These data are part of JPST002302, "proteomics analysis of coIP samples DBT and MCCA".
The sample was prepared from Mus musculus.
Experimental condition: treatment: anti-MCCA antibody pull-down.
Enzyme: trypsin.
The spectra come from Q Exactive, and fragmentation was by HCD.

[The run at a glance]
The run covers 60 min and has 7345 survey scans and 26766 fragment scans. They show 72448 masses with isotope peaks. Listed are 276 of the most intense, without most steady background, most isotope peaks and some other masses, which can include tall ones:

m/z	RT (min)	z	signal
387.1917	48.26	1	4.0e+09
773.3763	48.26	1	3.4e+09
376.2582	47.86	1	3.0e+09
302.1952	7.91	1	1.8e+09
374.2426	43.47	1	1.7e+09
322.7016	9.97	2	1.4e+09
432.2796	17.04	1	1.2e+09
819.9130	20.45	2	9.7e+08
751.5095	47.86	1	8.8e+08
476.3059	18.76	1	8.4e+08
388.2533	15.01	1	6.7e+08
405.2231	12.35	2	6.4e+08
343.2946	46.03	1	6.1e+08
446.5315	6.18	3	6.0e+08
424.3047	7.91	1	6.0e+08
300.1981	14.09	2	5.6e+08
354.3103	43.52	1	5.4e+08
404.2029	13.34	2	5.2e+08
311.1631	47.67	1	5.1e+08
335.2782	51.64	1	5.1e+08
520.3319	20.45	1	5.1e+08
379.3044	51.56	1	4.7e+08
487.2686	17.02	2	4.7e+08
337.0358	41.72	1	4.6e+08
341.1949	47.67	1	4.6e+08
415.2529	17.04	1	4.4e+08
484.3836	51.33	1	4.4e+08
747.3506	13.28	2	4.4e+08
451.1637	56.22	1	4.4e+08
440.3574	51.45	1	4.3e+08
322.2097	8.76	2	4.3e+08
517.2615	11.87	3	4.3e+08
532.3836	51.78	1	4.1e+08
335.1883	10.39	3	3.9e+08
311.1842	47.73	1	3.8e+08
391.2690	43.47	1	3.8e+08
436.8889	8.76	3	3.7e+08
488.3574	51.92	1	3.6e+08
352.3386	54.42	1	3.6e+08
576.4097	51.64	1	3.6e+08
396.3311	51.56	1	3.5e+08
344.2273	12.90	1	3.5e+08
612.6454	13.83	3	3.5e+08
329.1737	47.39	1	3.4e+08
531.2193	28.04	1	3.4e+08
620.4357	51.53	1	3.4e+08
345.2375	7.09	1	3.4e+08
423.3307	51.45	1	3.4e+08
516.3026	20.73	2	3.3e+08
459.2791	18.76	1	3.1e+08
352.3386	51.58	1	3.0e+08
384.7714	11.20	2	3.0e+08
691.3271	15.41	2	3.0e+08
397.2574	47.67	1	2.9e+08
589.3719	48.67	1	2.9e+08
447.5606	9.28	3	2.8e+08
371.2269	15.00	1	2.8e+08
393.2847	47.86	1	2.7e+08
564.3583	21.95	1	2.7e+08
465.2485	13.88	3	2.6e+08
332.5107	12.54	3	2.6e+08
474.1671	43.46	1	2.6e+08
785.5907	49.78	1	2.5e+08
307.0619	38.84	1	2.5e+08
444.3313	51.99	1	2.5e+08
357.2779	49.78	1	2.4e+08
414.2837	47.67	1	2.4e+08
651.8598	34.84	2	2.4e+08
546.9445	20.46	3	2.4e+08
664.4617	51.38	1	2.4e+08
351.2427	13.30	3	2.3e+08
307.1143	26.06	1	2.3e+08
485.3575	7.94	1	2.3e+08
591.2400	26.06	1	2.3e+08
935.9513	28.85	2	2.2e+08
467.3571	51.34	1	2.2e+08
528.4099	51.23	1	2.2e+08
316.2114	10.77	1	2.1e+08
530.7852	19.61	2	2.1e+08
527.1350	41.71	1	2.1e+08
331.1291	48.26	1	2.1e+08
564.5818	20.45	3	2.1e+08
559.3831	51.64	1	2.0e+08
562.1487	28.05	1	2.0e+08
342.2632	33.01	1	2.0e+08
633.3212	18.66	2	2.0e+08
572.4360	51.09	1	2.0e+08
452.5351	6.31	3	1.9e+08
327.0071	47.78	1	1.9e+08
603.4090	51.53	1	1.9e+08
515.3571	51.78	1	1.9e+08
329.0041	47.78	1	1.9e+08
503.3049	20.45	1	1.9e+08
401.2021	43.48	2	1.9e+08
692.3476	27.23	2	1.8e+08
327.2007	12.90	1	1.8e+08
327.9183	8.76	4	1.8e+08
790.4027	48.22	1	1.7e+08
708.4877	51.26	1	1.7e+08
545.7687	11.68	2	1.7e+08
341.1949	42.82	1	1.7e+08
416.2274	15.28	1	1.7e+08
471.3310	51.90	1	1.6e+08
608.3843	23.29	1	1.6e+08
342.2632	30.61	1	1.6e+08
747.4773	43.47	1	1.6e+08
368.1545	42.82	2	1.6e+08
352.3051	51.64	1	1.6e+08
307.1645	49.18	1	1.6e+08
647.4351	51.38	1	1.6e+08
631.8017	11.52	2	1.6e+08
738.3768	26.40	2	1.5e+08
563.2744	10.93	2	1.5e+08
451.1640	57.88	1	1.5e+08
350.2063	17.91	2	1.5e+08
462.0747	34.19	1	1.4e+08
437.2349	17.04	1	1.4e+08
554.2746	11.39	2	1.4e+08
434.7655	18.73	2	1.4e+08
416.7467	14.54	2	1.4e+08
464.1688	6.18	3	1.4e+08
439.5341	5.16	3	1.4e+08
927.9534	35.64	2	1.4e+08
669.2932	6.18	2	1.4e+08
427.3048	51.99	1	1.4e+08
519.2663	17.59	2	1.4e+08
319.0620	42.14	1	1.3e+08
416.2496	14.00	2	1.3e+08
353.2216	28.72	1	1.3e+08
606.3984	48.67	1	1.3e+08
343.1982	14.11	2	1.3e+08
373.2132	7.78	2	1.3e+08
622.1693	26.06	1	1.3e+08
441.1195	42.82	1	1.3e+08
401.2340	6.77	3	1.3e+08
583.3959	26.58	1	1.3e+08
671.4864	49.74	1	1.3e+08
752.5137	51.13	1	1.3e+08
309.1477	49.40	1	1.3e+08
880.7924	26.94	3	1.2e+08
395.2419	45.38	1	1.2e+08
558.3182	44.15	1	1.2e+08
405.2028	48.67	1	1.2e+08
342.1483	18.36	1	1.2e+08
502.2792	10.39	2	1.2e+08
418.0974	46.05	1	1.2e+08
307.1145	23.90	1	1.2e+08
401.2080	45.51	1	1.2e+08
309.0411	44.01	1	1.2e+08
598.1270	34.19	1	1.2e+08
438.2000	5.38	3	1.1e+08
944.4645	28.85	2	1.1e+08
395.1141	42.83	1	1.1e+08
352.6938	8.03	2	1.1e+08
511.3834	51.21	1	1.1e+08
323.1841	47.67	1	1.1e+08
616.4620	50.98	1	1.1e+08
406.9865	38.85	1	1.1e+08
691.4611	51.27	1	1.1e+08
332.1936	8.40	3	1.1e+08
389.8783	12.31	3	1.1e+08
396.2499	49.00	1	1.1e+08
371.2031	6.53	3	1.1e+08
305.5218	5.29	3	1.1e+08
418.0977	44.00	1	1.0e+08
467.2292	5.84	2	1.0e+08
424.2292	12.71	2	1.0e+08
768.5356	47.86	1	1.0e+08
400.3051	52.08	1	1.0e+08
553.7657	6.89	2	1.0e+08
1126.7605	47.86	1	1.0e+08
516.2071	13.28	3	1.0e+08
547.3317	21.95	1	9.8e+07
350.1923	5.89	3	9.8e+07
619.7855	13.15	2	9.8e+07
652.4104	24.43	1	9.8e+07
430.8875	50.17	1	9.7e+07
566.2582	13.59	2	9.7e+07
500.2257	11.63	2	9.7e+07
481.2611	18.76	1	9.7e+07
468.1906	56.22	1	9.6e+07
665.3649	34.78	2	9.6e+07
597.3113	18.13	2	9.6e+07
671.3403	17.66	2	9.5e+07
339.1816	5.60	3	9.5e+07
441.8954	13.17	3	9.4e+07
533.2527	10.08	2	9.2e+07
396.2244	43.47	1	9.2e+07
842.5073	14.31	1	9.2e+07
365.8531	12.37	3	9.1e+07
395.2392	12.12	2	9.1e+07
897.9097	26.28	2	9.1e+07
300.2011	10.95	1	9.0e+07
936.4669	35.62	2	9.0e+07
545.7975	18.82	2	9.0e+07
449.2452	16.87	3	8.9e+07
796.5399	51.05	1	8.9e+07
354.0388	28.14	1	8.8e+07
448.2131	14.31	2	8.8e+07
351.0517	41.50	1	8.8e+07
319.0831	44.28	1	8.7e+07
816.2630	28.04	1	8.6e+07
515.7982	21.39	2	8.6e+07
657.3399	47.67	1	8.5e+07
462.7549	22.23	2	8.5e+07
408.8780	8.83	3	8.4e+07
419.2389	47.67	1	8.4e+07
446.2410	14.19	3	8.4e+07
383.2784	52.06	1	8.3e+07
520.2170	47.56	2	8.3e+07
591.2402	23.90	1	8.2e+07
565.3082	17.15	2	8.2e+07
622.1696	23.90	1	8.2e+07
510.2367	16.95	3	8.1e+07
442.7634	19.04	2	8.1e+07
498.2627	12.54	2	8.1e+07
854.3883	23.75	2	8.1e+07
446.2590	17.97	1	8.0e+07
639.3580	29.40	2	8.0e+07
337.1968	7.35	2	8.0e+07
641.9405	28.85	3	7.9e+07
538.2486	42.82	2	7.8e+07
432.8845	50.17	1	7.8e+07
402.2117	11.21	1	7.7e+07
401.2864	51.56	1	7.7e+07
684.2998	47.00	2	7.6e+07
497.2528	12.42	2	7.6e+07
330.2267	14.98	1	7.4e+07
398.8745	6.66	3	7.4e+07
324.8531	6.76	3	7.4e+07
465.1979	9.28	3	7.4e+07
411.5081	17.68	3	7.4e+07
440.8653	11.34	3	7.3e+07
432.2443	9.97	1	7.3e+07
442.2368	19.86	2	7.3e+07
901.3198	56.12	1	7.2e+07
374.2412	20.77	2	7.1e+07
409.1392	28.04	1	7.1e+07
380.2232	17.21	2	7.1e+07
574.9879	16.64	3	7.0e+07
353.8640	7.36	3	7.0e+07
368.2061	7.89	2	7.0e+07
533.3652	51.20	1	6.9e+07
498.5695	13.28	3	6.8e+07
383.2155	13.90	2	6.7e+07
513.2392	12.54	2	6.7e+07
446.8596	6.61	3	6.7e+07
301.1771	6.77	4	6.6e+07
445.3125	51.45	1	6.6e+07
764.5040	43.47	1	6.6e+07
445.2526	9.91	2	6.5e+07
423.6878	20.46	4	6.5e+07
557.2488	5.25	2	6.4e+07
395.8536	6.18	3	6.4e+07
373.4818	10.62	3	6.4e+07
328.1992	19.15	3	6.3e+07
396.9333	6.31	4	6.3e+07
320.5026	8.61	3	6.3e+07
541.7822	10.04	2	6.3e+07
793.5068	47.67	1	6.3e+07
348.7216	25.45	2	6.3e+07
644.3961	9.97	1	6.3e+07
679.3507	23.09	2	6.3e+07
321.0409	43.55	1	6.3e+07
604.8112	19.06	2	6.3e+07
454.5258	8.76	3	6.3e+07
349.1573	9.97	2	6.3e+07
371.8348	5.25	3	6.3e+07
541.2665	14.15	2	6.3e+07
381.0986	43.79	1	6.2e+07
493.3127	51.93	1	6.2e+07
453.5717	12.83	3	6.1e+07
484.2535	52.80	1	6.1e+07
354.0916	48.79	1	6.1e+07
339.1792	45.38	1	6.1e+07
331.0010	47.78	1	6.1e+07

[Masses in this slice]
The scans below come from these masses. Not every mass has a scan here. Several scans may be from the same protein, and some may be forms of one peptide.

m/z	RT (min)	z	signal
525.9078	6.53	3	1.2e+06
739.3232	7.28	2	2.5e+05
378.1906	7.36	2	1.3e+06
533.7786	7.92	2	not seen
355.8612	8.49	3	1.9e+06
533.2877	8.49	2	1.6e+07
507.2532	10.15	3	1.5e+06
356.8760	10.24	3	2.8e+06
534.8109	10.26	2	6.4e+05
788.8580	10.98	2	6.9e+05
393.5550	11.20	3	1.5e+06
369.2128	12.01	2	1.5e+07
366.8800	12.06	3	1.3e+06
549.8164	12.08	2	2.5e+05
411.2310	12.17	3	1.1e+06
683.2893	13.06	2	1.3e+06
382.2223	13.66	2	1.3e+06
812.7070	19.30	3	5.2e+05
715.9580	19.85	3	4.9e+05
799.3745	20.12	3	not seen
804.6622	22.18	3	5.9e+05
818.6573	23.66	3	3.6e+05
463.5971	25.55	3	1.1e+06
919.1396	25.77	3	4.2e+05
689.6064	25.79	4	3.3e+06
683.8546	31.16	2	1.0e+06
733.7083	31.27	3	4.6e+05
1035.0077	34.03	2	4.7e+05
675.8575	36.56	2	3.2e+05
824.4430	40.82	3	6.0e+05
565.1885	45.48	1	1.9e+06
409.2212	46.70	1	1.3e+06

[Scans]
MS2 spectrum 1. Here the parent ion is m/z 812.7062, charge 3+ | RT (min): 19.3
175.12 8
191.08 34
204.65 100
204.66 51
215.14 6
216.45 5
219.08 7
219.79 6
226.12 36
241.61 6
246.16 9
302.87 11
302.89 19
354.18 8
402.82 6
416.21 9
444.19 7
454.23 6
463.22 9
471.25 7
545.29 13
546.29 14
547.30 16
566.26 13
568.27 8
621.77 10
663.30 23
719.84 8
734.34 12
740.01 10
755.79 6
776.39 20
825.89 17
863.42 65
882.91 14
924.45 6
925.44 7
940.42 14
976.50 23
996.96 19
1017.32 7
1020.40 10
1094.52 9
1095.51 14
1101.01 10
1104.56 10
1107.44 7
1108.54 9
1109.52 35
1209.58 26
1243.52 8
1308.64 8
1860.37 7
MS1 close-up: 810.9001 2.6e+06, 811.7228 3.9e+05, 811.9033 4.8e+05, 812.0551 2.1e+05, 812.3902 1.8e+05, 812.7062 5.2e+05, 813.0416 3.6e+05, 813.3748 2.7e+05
Possible sequences: {"M(ox)APQLDNPDSPQQISISNSEAR + a sodium ion in place of a proton (+21.982 Da) (site open)": "90%"}
Assigned peaks: 175.12 y1, 191.08 a2, 219.08 b2, 246.16 y2, 354.18 int. PQQ, 444.19 b4, 454.23 int. PQLD, 568.27 int. PQLDN, 663.30 y6, 740.01 y20+++, 776.39 y7, 825.89 y15++, 863.42 y8, 882.91 y16++, 940.42 y17++, 976.50 y9, 996.96 y18++, 1020.40 b9, 1101.01 y20-NH3++, 1104.56 y10, 1107.44 b10, 1109.52 y20++

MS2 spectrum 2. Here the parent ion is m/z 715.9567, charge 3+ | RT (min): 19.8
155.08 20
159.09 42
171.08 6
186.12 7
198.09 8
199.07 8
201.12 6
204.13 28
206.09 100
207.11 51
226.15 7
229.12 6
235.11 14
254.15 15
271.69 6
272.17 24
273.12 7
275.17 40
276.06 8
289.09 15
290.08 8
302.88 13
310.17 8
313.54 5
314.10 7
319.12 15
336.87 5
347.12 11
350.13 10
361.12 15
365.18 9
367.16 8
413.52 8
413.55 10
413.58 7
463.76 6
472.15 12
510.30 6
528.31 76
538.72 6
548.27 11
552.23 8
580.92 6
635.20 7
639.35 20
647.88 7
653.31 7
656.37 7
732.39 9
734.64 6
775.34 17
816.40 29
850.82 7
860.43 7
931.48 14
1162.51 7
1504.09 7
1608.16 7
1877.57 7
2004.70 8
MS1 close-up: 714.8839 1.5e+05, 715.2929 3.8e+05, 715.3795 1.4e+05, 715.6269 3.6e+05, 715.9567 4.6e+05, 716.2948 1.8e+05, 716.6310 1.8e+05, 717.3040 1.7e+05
Possible sequences: {"SFDC(cam)EASGQC(cam)WC(cam)QPGVAGK at M+2": "70%", "SFDC(cam)EASGQ(deam)C(cam)WC(cam)QPGVAGK at M+1": "20%"}
Assigned peaks (first sequence): 159.09 imm W, 186.12 y2-H2O, 204.13 y2, 207.11 a2, 235.11 b2, 254.15 int. PGV, 273.12 int. SGQ, 275.17 y3, 350.13 b3, 361.12 int. C(cam)EA, 528.31 y6, 635.20 int. QC(cam)WC(cam), 639.35 y7-NH3, 656.37 y7, 816.40 y8, 1162.51 y10

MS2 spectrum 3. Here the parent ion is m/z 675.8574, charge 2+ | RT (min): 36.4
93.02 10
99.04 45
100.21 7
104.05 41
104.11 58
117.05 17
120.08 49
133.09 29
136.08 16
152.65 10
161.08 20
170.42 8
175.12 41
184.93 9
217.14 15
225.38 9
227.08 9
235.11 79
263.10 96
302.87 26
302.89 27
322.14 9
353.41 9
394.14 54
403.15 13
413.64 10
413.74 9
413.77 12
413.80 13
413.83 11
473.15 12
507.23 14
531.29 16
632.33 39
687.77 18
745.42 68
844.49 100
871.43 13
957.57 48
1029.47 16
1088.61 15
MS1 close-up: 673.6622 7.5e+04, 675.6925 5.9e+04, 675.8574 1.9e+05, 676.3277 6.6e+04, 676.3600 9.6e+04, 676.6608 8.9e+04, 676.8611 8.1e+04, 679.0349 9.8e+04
Possible sequences: {"DFMIVLTNLER": "99%"}
Assigned peaks: 104.05 imm M, 120.08 imm F, 175.12 y1, 235.11 a2, 263.10 b2, 394.14 b3, 507.23 b4, 531.29 y4, 632.33 y5, 745.42 y6, 844.49 y7, 957.57 y8, 1088.61 y9

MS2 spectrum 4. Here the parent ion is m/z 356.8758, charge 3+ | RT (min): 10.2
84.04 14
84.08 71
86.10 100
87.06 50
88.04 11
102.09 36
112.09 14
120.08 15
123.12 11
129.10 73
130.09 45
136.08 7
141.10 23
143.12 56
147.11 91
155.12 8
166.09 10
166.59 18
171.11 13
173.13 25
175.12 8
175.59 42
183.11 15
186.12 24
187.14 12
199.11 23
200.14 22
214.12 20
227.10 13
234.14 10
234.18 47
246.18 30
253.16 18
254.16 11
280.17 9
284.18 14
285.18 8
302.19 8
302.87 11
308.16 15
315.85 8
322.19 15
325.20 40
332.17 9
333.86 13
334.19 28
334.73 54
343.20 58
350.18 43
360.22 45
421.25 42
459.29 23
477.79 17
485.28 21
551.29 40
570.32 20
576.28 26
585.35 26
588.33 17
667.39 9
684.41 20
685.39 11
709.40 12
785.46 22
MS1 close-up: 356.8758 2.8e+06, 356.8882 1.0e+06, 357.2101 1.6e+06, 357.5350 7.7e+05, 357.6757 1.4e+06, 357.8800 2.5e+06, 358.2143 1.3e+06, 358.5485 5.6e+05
Possible sequences: {"NLRPEVNVK": "99%"}
Assigned peaks: 84.04 imm E-H2O, 84.08 imm K-NH3, 86.10 imm L/I, 87.06 a1, 112.09 imm R-NH3, 129.10 y1-H2O, 130.09 y1-NH3, 147.11 y1, 200.14 a2, 246.18 y2, 334.19 y6-H2O++, 343.20 y6++, 360.22 y3, 421.25 y7++, 459.29 y4, 477.79 y8++, 570.32 y5-H2O, 588.33 y5, 685.39 y6, 709.40 b6

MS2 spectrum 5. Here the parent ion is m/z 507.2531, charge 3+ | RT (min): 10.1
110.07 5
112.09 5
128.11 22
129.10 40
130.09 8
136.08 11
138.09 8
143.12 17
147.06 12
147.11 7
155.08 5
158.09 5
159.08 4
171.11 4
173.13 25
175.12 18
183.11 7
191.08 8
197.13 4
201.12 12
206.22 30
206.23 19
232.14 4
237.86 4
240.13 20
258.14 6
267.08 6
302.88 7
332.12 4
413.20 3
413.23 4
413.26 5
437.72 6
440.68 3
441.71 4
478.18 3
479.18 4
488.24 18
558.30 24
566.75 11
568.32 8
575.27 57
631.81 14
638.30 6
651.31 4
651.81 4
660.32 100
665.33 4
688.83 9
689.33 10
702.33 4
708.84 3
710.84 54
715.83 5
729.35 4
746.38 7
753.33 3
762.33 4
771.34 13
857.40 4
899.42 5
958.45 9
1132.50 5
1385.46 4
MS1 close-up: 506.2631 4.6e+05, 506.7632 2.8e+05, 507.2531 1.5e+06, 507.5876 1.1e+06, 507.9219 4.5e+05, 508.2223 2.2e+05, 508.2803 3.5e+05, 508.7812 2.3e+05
Possible sequences: {"VTGLC(pam)TC(cam)RPGATGR": "90%"}
Assigned peaks: 112.09 imm R-NH3, 143.12 int. GL-CO, 155.08 int. PG, 158.09 y1-NH3, 159.08 int. TG, 171.11 int. GL, 173.13 a2, 175.12 y1, 183.11 b2-H2O, 201.12 b2, 232.14 y2, 240.13 b3-H2O, 258.14 b3, 437.72 y8++, 488.24 y9++, 558.30 y6, 566.75 y10-NH3++, 575.27 y10++, 631.81 y11++, 651.31 y12-H2O++, 651.81 y12-NH3++, 660.32 y12++, 702.33 y13-NH3++, 710.84 y13++, 857.40 y8-NH3, 958.45 y9-NH3, 1132.50 y10-NH3

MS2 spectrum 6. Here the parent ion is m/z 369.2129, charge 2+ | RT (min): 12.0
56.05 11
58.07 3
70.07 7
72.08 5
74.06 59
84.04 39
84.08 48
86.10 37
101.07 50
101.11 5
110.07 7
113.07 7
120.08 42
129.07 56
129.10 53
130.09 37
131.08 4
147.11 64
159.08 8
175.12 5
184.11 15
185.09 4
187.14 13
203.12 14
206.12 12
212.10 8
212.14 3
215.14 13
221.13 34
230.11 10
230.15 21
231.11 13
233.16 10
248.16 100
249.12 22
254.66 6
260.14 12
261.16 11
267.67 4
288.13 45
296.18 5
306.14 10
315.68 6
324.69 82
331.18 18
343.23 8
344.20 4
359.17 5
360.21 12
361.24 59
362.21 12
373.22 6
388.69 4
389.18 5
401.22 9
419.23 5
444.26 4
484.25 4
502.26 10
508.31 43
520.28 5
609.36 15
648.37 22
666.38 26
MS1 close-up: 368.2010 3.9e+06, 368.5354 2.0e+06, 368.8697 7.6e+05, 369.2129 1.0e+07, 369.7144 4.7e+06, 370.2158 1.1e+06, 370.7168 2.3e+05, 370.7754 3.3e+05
Possible sequences: {"AGTFLTK": "99%"}
Assigned peaks: 74.06 imm T, 84.08 imm K-NH3, 86.10 imm L/I, 101.07 a2, 101.11 imm K, 120.08 imm F, 129.07 b2, 129.10 y1-H2O, 130.09 y1-NH3, 131.08 int. GT-CO, 147.11 y1, 159.08 int. GT, 187.14 int. LT-CO, 212.10 b3-H2O, 215.14 int. LT, 221.13 int. TF-CO, 230.11 b3, 230.15 y2-H2O, 231.11 int. TF-H2O, 233.16 int. FL-CO, 248.16 y2, 249.12 int. TF, 254.66 y4++, 261.16 int. FL, 288.13 int. GTF-H2O, 296.18 y5-H2O++, 306.14 int. GTF, 324.69 y6-H2O++, 343.23 y3-H2O, 344.20 int. TFL-H2O, 359.17 b4-H2O, 360.21 prec-H2O++, 361.24 y3, 362.21 int. TFL, 419.23 int. GTFL, 508.31 y4, 609.36 y5, 648.37 y6-H2O, 666.38 y6

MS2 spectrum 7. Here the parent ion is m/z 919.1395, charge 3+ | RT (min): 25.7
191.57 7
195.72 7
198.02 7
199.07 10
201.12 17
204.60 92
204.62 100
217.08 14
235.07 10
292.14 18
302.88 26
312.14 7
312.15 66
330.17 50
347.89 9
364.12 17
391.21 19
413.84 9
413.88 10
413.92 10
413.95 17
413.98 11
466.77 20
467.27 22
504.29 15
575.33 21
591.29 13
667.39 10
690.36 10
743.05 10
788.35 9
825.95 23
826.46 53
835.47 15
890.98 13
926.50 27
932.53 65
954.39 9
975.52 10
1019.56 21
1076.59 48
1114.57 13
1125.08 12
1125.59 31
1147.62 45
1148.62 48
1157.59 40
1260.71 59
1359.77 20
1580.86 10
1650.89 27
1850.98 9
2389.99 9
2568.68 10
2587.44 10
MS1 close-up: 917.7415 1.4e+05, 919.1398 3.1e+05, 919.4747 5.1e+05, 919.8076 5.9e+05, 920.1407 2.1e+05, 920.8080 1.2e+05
Possible sequences: {"ISEISM(ox)EVAEPGHVLAGSPPAHLIER": "99%"}
Assigned peaks: 201.12 b2, 292.14 int. PGH, 312.15 b3-H2O, 330.17 b3, 364.12 int. SM(ox)E, 391.21 int. PGHV, 466.77 y8++, 467.27 y8++ iso1, 504.29 int. PGHVL, 575.33 int. PGHVLA, 667.39 y5, 788.35 b7-H2O, 825.95 y16++, 835.47 y7, 932.53 y8, 975.52 y19++, 1019.56 y9, 1076.59 y10, 1147.62 y11, 1148.62 y11 iso1, 1260.71 y12, 1359.77 y13, 1650.89 y16, 1850.98 y18

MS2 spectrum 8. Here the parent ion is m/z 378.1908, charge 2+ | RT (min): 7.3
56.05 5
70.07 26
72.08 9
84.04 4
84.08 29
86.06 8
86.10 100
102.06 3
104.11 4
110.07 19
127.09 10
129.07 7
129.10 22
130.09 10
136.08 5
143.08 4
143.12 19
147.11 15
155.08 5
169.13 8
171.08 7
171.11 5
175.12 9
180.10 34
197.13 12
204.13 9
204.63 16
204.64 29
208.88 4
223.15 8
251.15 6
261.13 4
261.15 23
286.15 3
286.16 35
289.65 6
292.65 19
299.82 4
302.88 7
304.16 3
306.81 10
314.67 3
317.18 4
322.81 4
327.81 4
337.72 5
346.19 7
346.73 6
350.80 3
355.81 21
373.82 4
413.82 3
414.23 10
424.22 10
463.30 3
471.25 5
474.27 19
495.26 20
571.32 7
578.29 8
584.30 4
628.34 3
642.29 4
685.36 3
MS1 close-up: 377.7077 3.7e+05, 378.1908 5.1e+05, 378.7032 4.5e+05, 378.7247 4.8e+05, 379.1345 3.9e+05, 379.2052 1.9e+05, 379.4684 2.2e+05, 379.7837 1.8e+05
Possible sequences: {"LM(ox)AYGGK": "99%"}
Assigned peaks: 84.08 imm K-NH3, 86.10 imm L/I, 129.10 y1-H2O, 130.09 y1-NH3, 136.08 imm Y, 147.11 y1, 197.13 b2-CH4SO, 204.13 y2, 261.13 b2, 261.15 y3, 346.19 prec-CH4SO++, 424.22 y4, 495.26 y5, 578.29 y6-CH4SO, 642.29 y6

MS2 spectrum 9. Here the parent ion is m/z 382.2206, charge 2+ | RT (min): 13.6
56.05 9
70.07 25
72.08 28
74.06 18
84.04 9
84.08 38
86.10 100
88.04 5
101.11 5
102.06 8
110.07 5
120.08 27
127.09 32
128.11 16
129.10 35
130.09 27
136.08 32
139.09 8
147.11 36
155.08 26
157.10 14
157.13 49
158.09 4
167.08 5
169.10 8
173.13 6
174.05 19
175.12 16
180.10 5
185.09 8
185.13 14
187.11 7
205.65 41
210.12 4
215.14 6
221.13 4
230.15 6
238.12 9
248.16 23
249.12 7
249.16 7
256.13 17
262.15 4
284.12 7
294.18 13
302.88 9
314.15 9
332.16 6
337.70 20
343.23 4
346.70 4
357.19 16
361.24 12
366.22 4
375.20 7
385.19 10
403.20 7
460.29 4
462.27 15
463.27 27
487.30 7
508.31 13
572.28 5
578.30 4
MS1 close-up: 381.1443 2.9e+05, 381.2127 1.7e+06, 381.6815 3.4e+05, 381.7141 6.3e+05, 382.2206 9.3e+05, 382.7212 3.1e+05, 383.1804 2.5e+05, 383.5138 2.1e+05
Against scan 6, this peptide measures about 26.02 Da heavier. The peaks in common include scan 6's y1, y2, y3 and y4. Shifted by that mass: that scan's b2 to 155.08, b3 to 256.13.
Possible sequences: {"(+26)-AGTFLTK": "85%"}
Assigned peaks: 70.07 a1, 74.06 imm T, 84.08 imm K-NH3, 86.10 imm L/I, 101.11 imm K, 120.08 imm F, 127.09 a2, 129.10 y1-H2O, 130.09 y1-NH3, 147.11 y1, 155.08 b2, 230.15 y2-H2O, 238.12 b3-H2O, 248.16 y2, 256.13 b3, 343.23 y3-H2O, 361.24 y3, 375.20 a4, 385.19 b4-H2O, 403.20 b4, 508.31 y4

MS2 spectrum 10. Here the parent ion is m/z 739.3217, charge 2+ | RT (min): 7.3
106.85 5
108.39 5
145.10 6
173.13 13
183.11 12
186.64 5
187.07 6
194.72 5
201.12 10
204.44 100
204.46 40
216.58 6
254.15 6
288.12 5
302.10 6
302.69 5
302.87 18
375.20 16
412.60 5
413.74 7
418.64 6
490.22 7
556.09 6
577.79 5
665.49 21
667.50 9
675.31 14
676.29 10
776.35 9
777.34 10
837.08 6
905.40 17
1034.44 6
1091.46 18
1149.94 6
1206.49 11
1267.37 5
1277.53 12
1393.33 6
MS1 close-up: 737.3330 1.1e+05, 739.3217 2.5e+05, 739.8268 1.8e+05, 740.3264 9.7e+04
Possible sequences: {"VTADGEQ(deam)TGQDAER": "70%", "VTADGEQTGQ(deam)DAER": "25%"}
Assigned peaks (first sequence): 173.13 a2, 183.11 b2-H2O, 201.12 b2, 254.15 b3-H2O, 288.12 int. TAD, 302.10 int. DGE, 375.20 y3, 490.22 y4, 675.31 y6, 776.35 y7, 905.40 y8, 1034.44 y9, 1091.46 y10, 1206.49 y11, 1277.53 y12

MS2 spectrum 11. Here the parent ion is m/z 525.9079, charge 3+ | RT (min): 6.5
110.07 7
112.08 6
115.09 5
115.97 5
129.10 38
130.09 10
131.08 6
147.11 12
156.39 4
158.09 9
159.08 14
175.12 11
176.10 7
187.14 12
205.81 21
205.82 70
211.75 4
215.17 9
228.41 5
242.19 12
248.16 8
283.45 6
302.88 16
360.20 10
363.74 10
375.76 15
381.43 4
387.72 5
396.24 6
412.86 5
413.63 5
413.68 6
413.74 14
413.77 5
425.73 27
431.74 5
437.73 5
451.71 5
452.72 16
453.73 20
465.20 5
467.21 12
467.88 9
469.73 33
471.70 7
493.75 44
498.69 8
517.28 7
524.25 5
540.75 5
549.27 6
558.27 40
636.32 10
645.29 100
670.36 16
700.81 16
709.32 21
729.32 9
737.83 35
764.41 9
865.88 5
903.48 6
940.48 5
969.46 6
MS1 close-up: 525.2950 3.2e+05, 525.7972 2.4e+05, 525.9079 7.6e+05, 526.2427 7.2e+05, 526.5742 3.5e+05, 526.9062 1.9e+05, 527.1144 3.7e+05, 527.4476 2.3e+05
Possible sequences: {"TGQC(pam)EC(cam)RPNVQGR": "90%"}
Assigned peaks: 131.08 a2, 158.09 y1-NH3, 159.08 b2, 175.12 y1, 360.20 y3, 413.74 y7++, 493.75 y8++, 549.27 y9-H2O++, 558.27 y9++, 645.29 y10++, 670.36 y6, 700.81 y11-NH3++, 709.32 y11++, 729.32 y12-NH3++, 737.83 y12++, 969.46 y8-NH3

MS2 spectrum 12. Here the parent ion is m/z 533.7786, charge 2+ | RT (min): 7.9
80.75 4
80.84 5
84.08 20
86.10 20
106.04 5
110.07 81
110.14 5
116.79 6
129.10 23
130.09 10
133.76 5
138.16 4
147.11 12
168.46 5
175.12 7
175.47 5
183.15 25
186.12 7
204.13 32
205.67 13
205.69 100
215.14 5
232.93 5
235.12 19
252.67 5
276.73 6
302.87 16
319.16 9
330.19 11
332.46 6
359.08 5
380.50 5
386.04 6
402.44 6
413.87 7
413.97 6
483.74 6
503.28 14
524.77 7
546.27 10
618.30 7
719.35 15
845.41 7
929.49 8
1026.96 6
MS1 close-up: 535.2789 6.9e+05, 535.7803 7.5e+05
Possible sequences: {"HPITN(deam)AIDGK": "99%"}
Assigned peaks: 84.08 imm K-NH3, 86.10 imm L/I, 110.07 imm H, 129.10 y1-H2O, 130.09 y1-NH3, 147.11 y1, 186.12 y2-H2O, 204.13 y2, 215.14 int. IT, 235.12 b2, 319.16 y3, 330.19 b3-H2O, 503.28 y5, 524.77 prec-H2O++, 546.27 b5-H2O, 618.30 y6, 719.35 y7, 845.41 b8-H2O, 929.49 y9

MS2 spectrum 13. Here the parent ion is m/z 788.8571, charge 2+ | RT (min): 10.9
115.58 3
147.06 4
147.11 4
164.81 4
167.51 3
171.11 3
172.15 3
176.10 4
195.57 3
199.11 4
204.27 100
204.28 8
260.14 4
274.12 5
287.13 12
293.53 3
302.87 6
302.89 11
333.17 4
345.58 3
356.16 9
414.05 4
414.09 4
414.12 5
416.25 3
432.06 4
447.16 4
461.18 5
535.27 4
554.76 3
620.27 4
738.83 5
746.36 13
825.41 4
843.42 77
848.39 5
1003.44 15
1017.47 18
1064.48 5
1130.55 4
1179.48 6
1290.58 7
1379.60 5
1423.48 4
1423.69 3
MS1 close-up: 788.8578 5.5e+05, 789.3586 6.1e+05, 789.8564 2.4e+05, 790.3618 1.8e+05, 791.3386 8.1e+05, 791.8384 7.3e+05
Possible sequences: {"TGQC(cam)IC(pam)PPNTTGEK": "90%"}
Assigned peaks: 147.11 y1, 287.13 b3, 333.17 y3, 447.16 b4, 535.27 y5, 746.36 y7, 825.41 y8-H2O, 843.42 y8, 1017.47 y9, 1130.55 y10, 1290.58 y11

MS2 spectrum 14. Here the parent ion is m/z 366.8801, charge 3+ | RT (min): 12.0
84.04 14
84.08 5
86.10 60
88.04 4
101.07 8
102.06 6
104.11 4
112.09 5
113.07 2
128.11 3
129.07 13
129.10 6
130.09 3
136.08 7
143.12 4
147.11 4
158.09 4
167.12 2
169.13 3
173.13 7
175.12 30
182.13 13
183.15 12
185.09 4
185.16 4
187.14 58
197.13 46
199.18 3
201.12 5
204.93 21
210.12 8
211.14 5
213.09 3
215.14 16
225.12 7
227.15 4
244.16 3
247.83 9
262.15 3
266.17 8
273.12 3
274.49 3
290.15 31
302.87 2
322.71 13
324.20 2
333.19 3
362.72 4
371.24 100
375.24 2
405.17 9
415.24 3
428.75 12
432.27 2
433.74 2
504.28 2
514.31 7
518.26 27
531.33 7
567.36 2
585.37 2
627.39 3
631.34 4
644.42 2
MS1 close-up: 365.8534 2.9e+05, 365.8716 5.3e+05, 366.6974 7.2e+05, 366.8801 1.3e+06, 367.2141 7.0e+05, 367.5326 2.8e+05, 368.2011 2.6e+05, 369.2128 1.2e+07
Possible sequences: {"EIDPIVTRR": "99%"}
Assigned peaks: 84.04 imm E-H2O, 86.10 imm L/I, 88.04 imm D, 102.06 a1, 112.09 imm R-NH3, 158.09 y1-NH3, 173.13 int. VT-CO, 175.12 y1, 183.15 int. PI-CO, 185.09 int. DP-CO, 201.12 int. VT, 211.14 int. PI, 213.09 int. DP, 215.14 a2, 225.12 b2-H2O, 247.83 y6+++, 266.17 y4++, 322.71 y5++, 362.72 y6-NH3++, 371.24 y6++, 415.24 y3-NH3, 428.75 y7++, 432.27 y3, 514.31 y4-NH3, 531.33 y4, 567.36 int. PIVTR, 627.39 y5-NH3, 644.42 y5

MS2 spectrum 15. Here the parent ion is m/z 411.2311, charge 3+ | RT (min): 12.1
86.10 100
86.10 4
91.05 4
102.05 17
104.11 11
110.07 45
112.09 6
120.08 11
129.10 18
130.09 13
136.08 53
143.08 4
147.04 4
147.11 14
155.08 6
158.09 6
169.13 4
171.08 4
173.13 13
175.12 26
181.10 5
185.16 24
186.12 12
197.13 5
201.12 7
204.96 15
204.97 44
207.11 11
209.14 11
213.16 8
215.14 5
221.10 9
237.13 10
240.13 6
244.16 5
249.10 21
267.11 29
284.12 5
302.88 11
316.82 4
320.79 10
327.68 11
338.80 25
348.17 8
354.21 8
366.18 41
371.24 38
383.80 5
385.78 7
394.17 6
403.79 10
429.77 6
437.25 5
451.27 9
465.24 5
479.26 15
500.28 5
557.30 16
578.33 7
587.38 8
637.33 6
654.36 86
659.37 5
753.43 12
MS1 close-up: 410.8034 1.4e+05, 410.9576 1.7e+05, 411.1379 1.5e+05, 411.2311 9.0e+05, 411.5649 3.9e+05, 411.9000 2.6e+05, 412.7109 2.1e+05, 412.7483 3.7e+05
Possible sequences: {"LVEHVPGQ(deam)PVR": "99%"}
Assigned peaks: 86.10 imm L/I, 102.05 imm E, 110.07 imm H, 112.09 imm R-NH3, 155.08 int. PG, 158.09 y1-NH3, 169.13 int. VP-CO, 175.12 y1, 185.16 a2, 186.12 y3++, 197.13 int. VP, 209.14 int. HV-CO, 213.16 b2, 237.13 int. HV, 240.13 b4++, 249.10 int. EH-H2O, 267.11 int. EH, 284.12 int. PGQ(deam), 327.68 y6++, 348.17 int. VEH-H2O, 354.21 y3-NH3, 366.18 int. VEH, 371.24 y3, 451.27 a4, 465.24 int. VEHV, 479.26 b4, 500.28 y4, 557.30 y5, 578.33 b5, 637.33 y6-NH3, 654.36 y6, 753.43 y7

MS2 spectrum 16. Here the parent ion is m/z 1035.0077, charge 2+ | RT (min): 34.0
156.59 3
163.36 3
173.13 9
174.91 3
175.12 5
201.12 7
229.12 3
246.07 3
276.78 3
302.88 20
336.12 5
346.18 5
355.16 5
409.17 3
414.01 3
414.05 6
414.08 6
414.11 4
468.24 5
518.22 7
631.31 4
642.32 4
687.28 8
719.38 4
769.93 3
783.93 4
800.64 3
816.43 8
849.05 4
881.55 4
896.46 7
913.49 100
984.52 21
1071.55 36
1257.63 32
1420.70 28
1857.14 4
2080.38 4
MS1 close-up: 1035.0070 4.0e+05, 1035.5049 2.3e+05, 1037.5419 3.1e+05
Possible sequences: {"SLLDGYYWSAPPPYLGNR": "99%"}
Assigned peaks: 173.13 a2, 175.12 y1, 201.12 b2, 229.12 int. LD, 336.12 int. DGY, 346.18 y3, 468.24 b5-H2O, 631.31 b6-H2O, 719.38 y6, 816.43 y7, 896.46 y8-NH3, 913.49 y8, 984.52 y9, 1071.55 y10, 1257.63 y11, 1420.70 y12

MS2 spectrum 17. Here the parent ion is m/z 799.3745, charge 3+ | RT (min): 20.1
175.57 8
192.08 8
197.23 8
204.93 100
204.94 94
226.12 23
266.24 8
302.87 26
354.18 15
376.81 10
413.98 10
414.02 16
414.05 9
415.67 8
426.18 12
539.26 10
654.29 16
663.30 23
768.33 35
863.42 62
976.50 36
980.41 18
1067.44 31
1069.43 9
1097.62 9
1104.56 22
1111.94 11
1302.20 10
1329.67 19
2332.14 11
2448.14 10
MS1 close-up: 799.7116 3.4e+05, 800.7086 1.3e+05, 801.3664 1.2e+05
Possible sequences: {"M(ox)APQLD(-h2o)NPDSPQQISISNSEAR": "25%"}
Assigned peaks: 226.12 int. PQ, 354.18 int. PQQ, 426.18 b4-H2O, 539.26 b5-H2O, 654.29 b6, 663.30 y6, 768.33 b7, 863.42 y8, 976.50 y9, 980.41 b9, 1067.44 b10, 1104.56 y10, 1329.67 y12

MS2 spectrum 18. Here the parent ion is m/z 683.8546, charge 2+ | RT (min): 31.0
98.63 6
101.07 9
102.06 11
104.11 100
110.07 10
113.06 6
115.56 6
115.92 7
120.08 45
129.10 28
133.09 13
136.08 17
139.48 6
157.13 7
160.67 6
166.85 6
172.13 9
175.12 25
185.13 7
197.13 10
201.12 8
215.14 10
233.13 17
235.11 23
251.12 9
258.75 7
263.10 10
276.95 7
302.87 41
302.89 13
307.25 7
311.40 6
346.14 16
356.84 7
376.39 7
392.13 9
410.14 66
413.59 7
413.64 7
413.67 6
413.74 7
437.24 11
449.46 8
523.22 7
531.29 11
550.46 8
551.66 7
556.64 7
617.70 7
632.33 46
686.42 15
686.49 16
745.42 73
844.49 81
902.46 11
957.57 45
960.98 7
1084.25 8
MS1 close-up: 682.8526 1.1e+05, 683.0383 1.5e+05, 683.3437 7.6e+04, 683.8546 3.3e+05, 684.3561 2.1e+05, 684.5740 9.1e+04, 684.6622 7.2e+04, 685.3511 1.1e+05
Compared with scan 3, this peptide measures about 15.99 Da heavier. The peaks in common include scan 3's b2, y1, y4, y5, y6, y7 and y8. Shifted by that mass: scan 3's b3 to 410.14, b4 to 523.22.
Possible sequences: {"DFM(ox)IVLTNLER": "99%"}
Assigned peaks: 102.06 imm E, 120.08 imm F, 175.12 y1, 197.13 int. LT-H2O, 215.14 int. LT, 235.11 a2, 263.10 b2, 346.14 b3-CH4SO, 392.13 b3-H2O, 410.14 b3, 413.74 y7-H2O++, 523.22 b4, 531.29 y4, 632.33 y5, 745.42 y6, 844.49 y7, 957.57 y8

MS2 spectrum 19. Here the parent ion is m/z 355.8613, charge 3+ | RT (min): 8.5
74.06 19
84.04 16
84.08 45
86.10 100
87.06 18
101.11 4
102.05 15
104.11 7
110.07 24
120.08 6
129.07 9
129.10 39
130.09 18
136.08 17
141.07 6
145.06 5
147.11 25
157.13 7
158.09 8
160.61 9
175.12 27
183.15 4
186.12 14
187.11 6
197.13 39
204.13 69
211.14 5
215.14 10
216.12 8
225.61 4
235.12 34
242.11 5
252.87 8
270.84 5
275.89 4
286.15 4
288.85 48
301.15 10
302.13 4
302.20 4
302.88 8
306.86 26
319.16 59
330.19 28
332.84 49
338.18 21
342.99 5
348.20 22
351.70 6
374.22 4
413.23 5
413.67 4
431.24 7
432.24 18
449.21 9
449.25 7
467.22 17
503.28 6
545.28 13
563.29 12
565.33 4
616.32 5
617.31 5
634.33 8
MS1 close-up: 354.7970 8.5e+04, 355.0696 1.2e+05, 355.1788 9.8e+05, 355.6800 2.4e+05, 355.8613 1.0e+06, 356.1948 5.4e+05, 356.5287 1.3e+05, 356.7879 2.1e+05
Relative to scan 12, this peptide measures about 0.98 Da lighter. The peaks in common include scan 12's b2, y1, y2, y3 and y5.
Possible sequences: {"HPITNAIDGK": "99%"}
Assigned peaks: 74.06 y1++, 84.08 imm K-NH3, 86.10 imm L/I, 87.06 imm N, 101.11 imm K, 110.07 imm H, 129.10 y1-H2O, 130.09 y1-NH3, 147.11 y1, 183.15 int. PI-CO, 186.12 y2-H2O, 187.11 y2-NH3, 197.13 int. IT-H2O, 204.13 y2, 211.14 int. PI, 215.14 int. IT, 216.12 b4-H2O++, 235.12 b2, 301.15 y3-H2O, 302.13 y3-NH3, 319.16 y3, 330.19 b3-H2O, 348.20 b3, 431.24 b4-H2O, 432.24 y4, 449.25 b4, 503.28 y5, 545.28 b5-H2O, 563.29 b5, 616.32 b6-H2O, 634.33 b6

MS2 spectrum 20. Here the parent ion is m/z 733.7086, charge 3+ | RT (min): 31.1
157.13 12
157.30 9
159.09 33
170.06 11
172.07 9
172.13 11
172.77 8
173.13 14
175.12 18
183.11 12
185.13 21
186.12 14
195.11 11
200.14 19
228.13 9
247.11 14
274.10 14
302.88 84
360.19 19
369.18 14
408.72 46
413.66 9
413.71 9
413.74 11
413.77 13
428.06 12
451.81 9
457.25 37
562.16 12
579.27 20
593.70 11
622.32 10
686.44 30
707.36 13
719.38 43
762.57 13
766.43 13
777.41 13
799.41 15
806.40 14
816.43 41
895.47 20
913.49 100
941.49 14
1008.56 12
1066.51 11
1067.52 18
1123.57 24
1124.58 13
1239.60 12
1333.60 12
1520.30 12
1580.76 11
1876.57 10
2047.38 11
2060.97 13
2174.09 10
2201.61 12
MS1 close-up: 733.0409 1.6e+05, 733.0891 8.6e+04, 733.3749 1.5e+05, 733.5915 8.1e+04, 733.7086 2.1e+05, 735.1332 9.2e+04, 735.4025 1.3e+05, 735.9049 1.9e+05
Possible sequences: {"KSLLDGYYWSAPPPYLGNR at M+2": "90%"}
Assigned peaks: 159.09 imm W, 175.12 y1, 360.19 y6++, 408.72 y7++, 457.25 y8++, 622.32 y5, 719.38 y6, 777.41 b7, 816.43 y7, 913.49 y8

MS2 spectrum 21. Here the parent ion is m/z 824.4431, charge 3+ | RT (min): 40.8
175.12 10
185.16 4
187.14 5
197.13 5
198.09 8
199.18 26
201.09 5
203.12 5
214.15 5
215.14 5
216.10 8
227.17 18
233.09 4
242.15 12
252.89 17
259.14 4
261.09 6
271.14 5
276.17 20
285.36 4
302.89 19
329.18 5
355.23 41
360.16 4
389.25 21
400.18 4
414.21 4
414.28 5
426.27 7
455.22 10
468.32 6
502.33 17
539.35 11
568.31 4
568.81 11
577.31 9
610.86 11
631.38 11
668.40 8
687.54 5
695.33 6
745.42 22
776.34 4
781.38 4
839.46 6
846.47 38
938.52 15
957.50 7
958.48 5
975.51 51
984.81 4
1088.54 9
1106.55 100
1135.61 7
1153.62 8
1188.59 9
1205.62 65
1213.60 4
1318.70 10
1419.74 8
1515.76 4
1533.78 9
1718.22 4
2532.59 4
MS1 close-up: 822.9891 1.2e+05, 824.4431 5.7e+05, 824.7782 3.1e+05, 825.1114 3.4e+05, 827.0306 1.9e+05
Possible sequences: {"LIQLAEGNVNTLVMETNELLTR": "99%"}
Assigned peaks: 175.12 y1, 187.14 int. TL-CO, 197.13 int. TL-H2O, 198.09 int. NT-H2O, 199.18 a2, 201.09 int. AE, 214.15 int. IQ-CO, 215.14 int. TL, 216.10 int. NT, 227.17 b2, 233.09 int. ME-CO, 242.15 int. IQ, 259.14 y2-NH3, 261.09 int. ME, 271.14 int. GNV, 276.17 y2, 329.18 int. NTL, 355.23 b3, 360.16 int. VME, 389.25 y3, 400.18 int. EGNV, 426.27 int. IQLA, 468.32 b4, 502.33 y4, 539.35 b5, 631.38 y5, 668.40 b6, 745.42 y6, 839.46 b8, 846.47 y7, 938.52 b9, 957.50 y8-H2O, 958.48 y8-NH3, 975.51 y8, 1088.54 y9-H2O, 1106.55 y9, 1135.61 b11-H2O, 1153.62 b11, 1188.59 y10-NH3, 1205.62 y10, 1318.70 y11, 1419.74 y12, 1533.78 y13

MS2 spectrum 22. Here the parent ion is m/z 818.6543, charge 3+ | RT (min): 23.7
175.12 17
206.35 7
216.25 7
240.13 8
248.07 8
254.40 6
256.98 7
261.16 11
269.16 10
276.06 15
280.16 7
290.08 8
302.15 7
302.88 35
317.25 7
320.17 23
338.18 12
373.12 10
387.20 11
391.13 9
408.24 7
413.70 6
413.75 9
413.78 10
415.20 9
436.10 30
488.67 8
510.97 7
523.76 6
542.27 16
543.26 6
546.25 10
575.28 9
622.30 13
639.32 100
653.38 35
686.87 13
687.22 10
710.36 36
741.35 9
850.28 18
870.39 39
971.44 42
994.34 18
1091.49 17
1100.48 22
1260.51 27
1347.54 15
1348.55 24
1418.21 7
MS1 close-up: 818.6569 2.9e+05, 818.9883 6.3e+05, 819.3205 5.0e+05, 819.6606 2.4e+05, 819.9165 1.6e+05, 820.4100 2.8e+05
Possible sequences: {"C(cam)DC(cam)PPGYSGLSC(cam)ETC(cam)APGFYR": "99%"}
Assigned peaks: 175.12 y1, 248.07 a2, 276.06 b2, 290.08 int. C(cam)E, 302.15 int. PGF, 320.17 y5++, 338.18 y2, 373.12 int. DC(cam)P, 391.13 int. C(cam)ET, 415.20 int. PPGY, 436.10 b3, 542.27 y4, 575.28 int. PGYSGL, 622.30 y5-NH3, 639.32 y5, 687.22 b6, 710.36 y6, 850.28 b7, 870.39 y7, 971.44 y8, 994.34 b9, 1100.48 y9, 1260.51 y10, 1347.54 y11, 1348.55 y11 iso1

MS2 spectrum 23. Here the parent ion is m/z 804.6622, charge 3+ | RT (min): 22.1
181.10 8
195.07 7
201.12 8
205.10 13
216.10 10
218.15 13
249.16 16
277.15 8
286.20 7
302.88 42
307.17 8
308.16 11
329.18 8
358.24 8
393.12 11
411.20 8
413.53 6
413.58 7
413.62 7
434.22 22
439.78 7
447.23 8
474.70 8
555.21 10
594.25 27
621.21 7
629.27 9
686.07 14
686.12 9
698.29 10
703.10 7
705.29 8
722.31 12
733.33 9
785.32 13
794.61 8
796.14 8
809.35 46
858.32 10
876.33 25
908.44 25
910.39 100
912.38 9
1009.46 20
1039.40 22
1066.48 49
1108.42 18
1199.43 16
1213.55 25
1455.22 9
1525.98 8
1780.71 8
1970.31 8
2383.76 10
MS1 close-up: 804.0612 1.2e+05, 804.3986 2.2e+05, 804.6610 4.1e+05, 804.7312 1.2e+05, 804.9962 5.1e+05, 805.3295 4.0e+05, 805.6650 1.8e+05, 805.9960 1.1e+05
Possible sequences: {"NPLGC(cam)SSC(cam)YC(cam)FGVTSQC(cam)SEAK": "99%"}
Assigned peaks: 195.07 b2-NH3, 201.12 y2-NH3, 205.10 int. FG, 216.10 int. SQ, 218.15 y2, 307.17 b3-H2O, 308.16 b3-NH3, 329.18 y3-H2O, 434.22 y4, 594.25 y5, 629.27 b6, 698.29 b7-H2O, 705.29 y6-NH3, 722.31 y6, 809.35 y7, 858.32 b8-H2O, 876.33 b8, 910.39 y8, 1009.46 y9, 1039.40 b9, 1066.48 y10, 1199.43 b10, 1213.55 y11

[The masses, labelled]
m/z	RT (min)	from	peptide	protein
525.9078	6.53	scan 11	TGQC(pam)EC(cam)RPNVQGR	Lama2
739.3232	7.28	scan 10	VTADGEQ(deam)TGQDAER (site uncertain)	Lama2
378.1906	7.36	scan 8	LM(ox)AYGGK	Lama2
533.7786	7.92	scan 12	HPITN(deam)AIDGK	Lama2
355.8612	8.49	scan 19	HPITNAIDGK	Lama2
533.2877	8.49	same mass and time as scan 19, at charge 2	HPITNAIDGK	Lama2
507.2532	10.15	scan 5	VTGLC(pam)TC(cam)RPGATGR	Lama2
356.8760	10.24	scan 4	NLRPEVNVK	a variant or close relative of Lama2
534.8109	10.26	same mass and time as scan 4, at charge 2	NLRPEVNVK	a variant or close relative of Lama2
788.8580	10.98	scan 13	TGQC(cam)IC(pam)PPNTTGEK	Lama2
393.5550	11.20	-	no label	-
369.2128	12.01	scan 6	AGTFLTK	Lama2
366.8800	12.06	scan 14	EIDPIVTRR	Lama2
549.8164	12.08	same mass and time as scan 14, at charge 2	EIDPIVTRR	Lama2
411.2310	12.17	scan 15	LVEHVPGQ(deam)PVR	Lama2
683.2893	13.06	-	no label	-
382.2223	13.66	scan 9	(+26)-AGTFLTK	Lama2
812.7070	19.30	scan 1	M(ox)APQLDNPDSPQQISISNSEAR plus a sodium ion in place of a proton (+21.982 Da), site not determined	Lama2
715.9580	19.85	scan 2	SFDC(cam)EASGQC(cam)WC(cam)QPGVAGK at M+2 (uncertain)	Lama2
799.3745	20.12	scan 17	M(ox)APQLD(-h2o)NPDSPQQISISNSEAR (only a guess)	Lama2, if the peptide is right
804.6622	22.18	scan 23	NPLGC(cam)SSC(cam)YC(cam)FGVTSQC(cam)SEAK	Lama2
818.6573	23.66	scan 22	C(cam)DC(cam)PPGYSGLSC(cam)ETC(cam)APGFYR	Lama2
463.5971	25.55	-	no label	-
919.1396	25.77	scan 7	ISEISM(ox)EVAEPGHVLAGSPPAHLIER	Lama2
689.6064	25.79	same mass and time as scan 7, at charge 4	ISEISM(ox)EVAEPGHVLAGSPPAHLIER	Lama2
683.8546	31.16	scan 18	DFM(ox)IVLTNLER	Lama2
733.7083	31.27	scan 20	KSLLDGYYWSAPPPYLGNR at M+2	Lama2
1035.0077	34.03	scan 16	SLLDGYYWSAPPPYLGNR	Lama2
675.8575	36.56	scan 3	DFMIVLTNLER	Lama2
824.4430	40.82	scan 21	LIQLAEGNVNTLVMETNELLTR	Lama2
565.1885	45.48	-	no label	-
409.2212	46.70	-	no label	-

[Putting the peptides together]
- Scans 1, 2, 3, 4, 5, 6, 7, 8, 9, 10, 11, 12, 13, 14, 15, 16, 18, 19, 20, 21, 22 and 23: 19 peptides of Laminin subunit alpha-2 (Lama2, Q60675) or of its close relatives. Scan 17 may belong here too.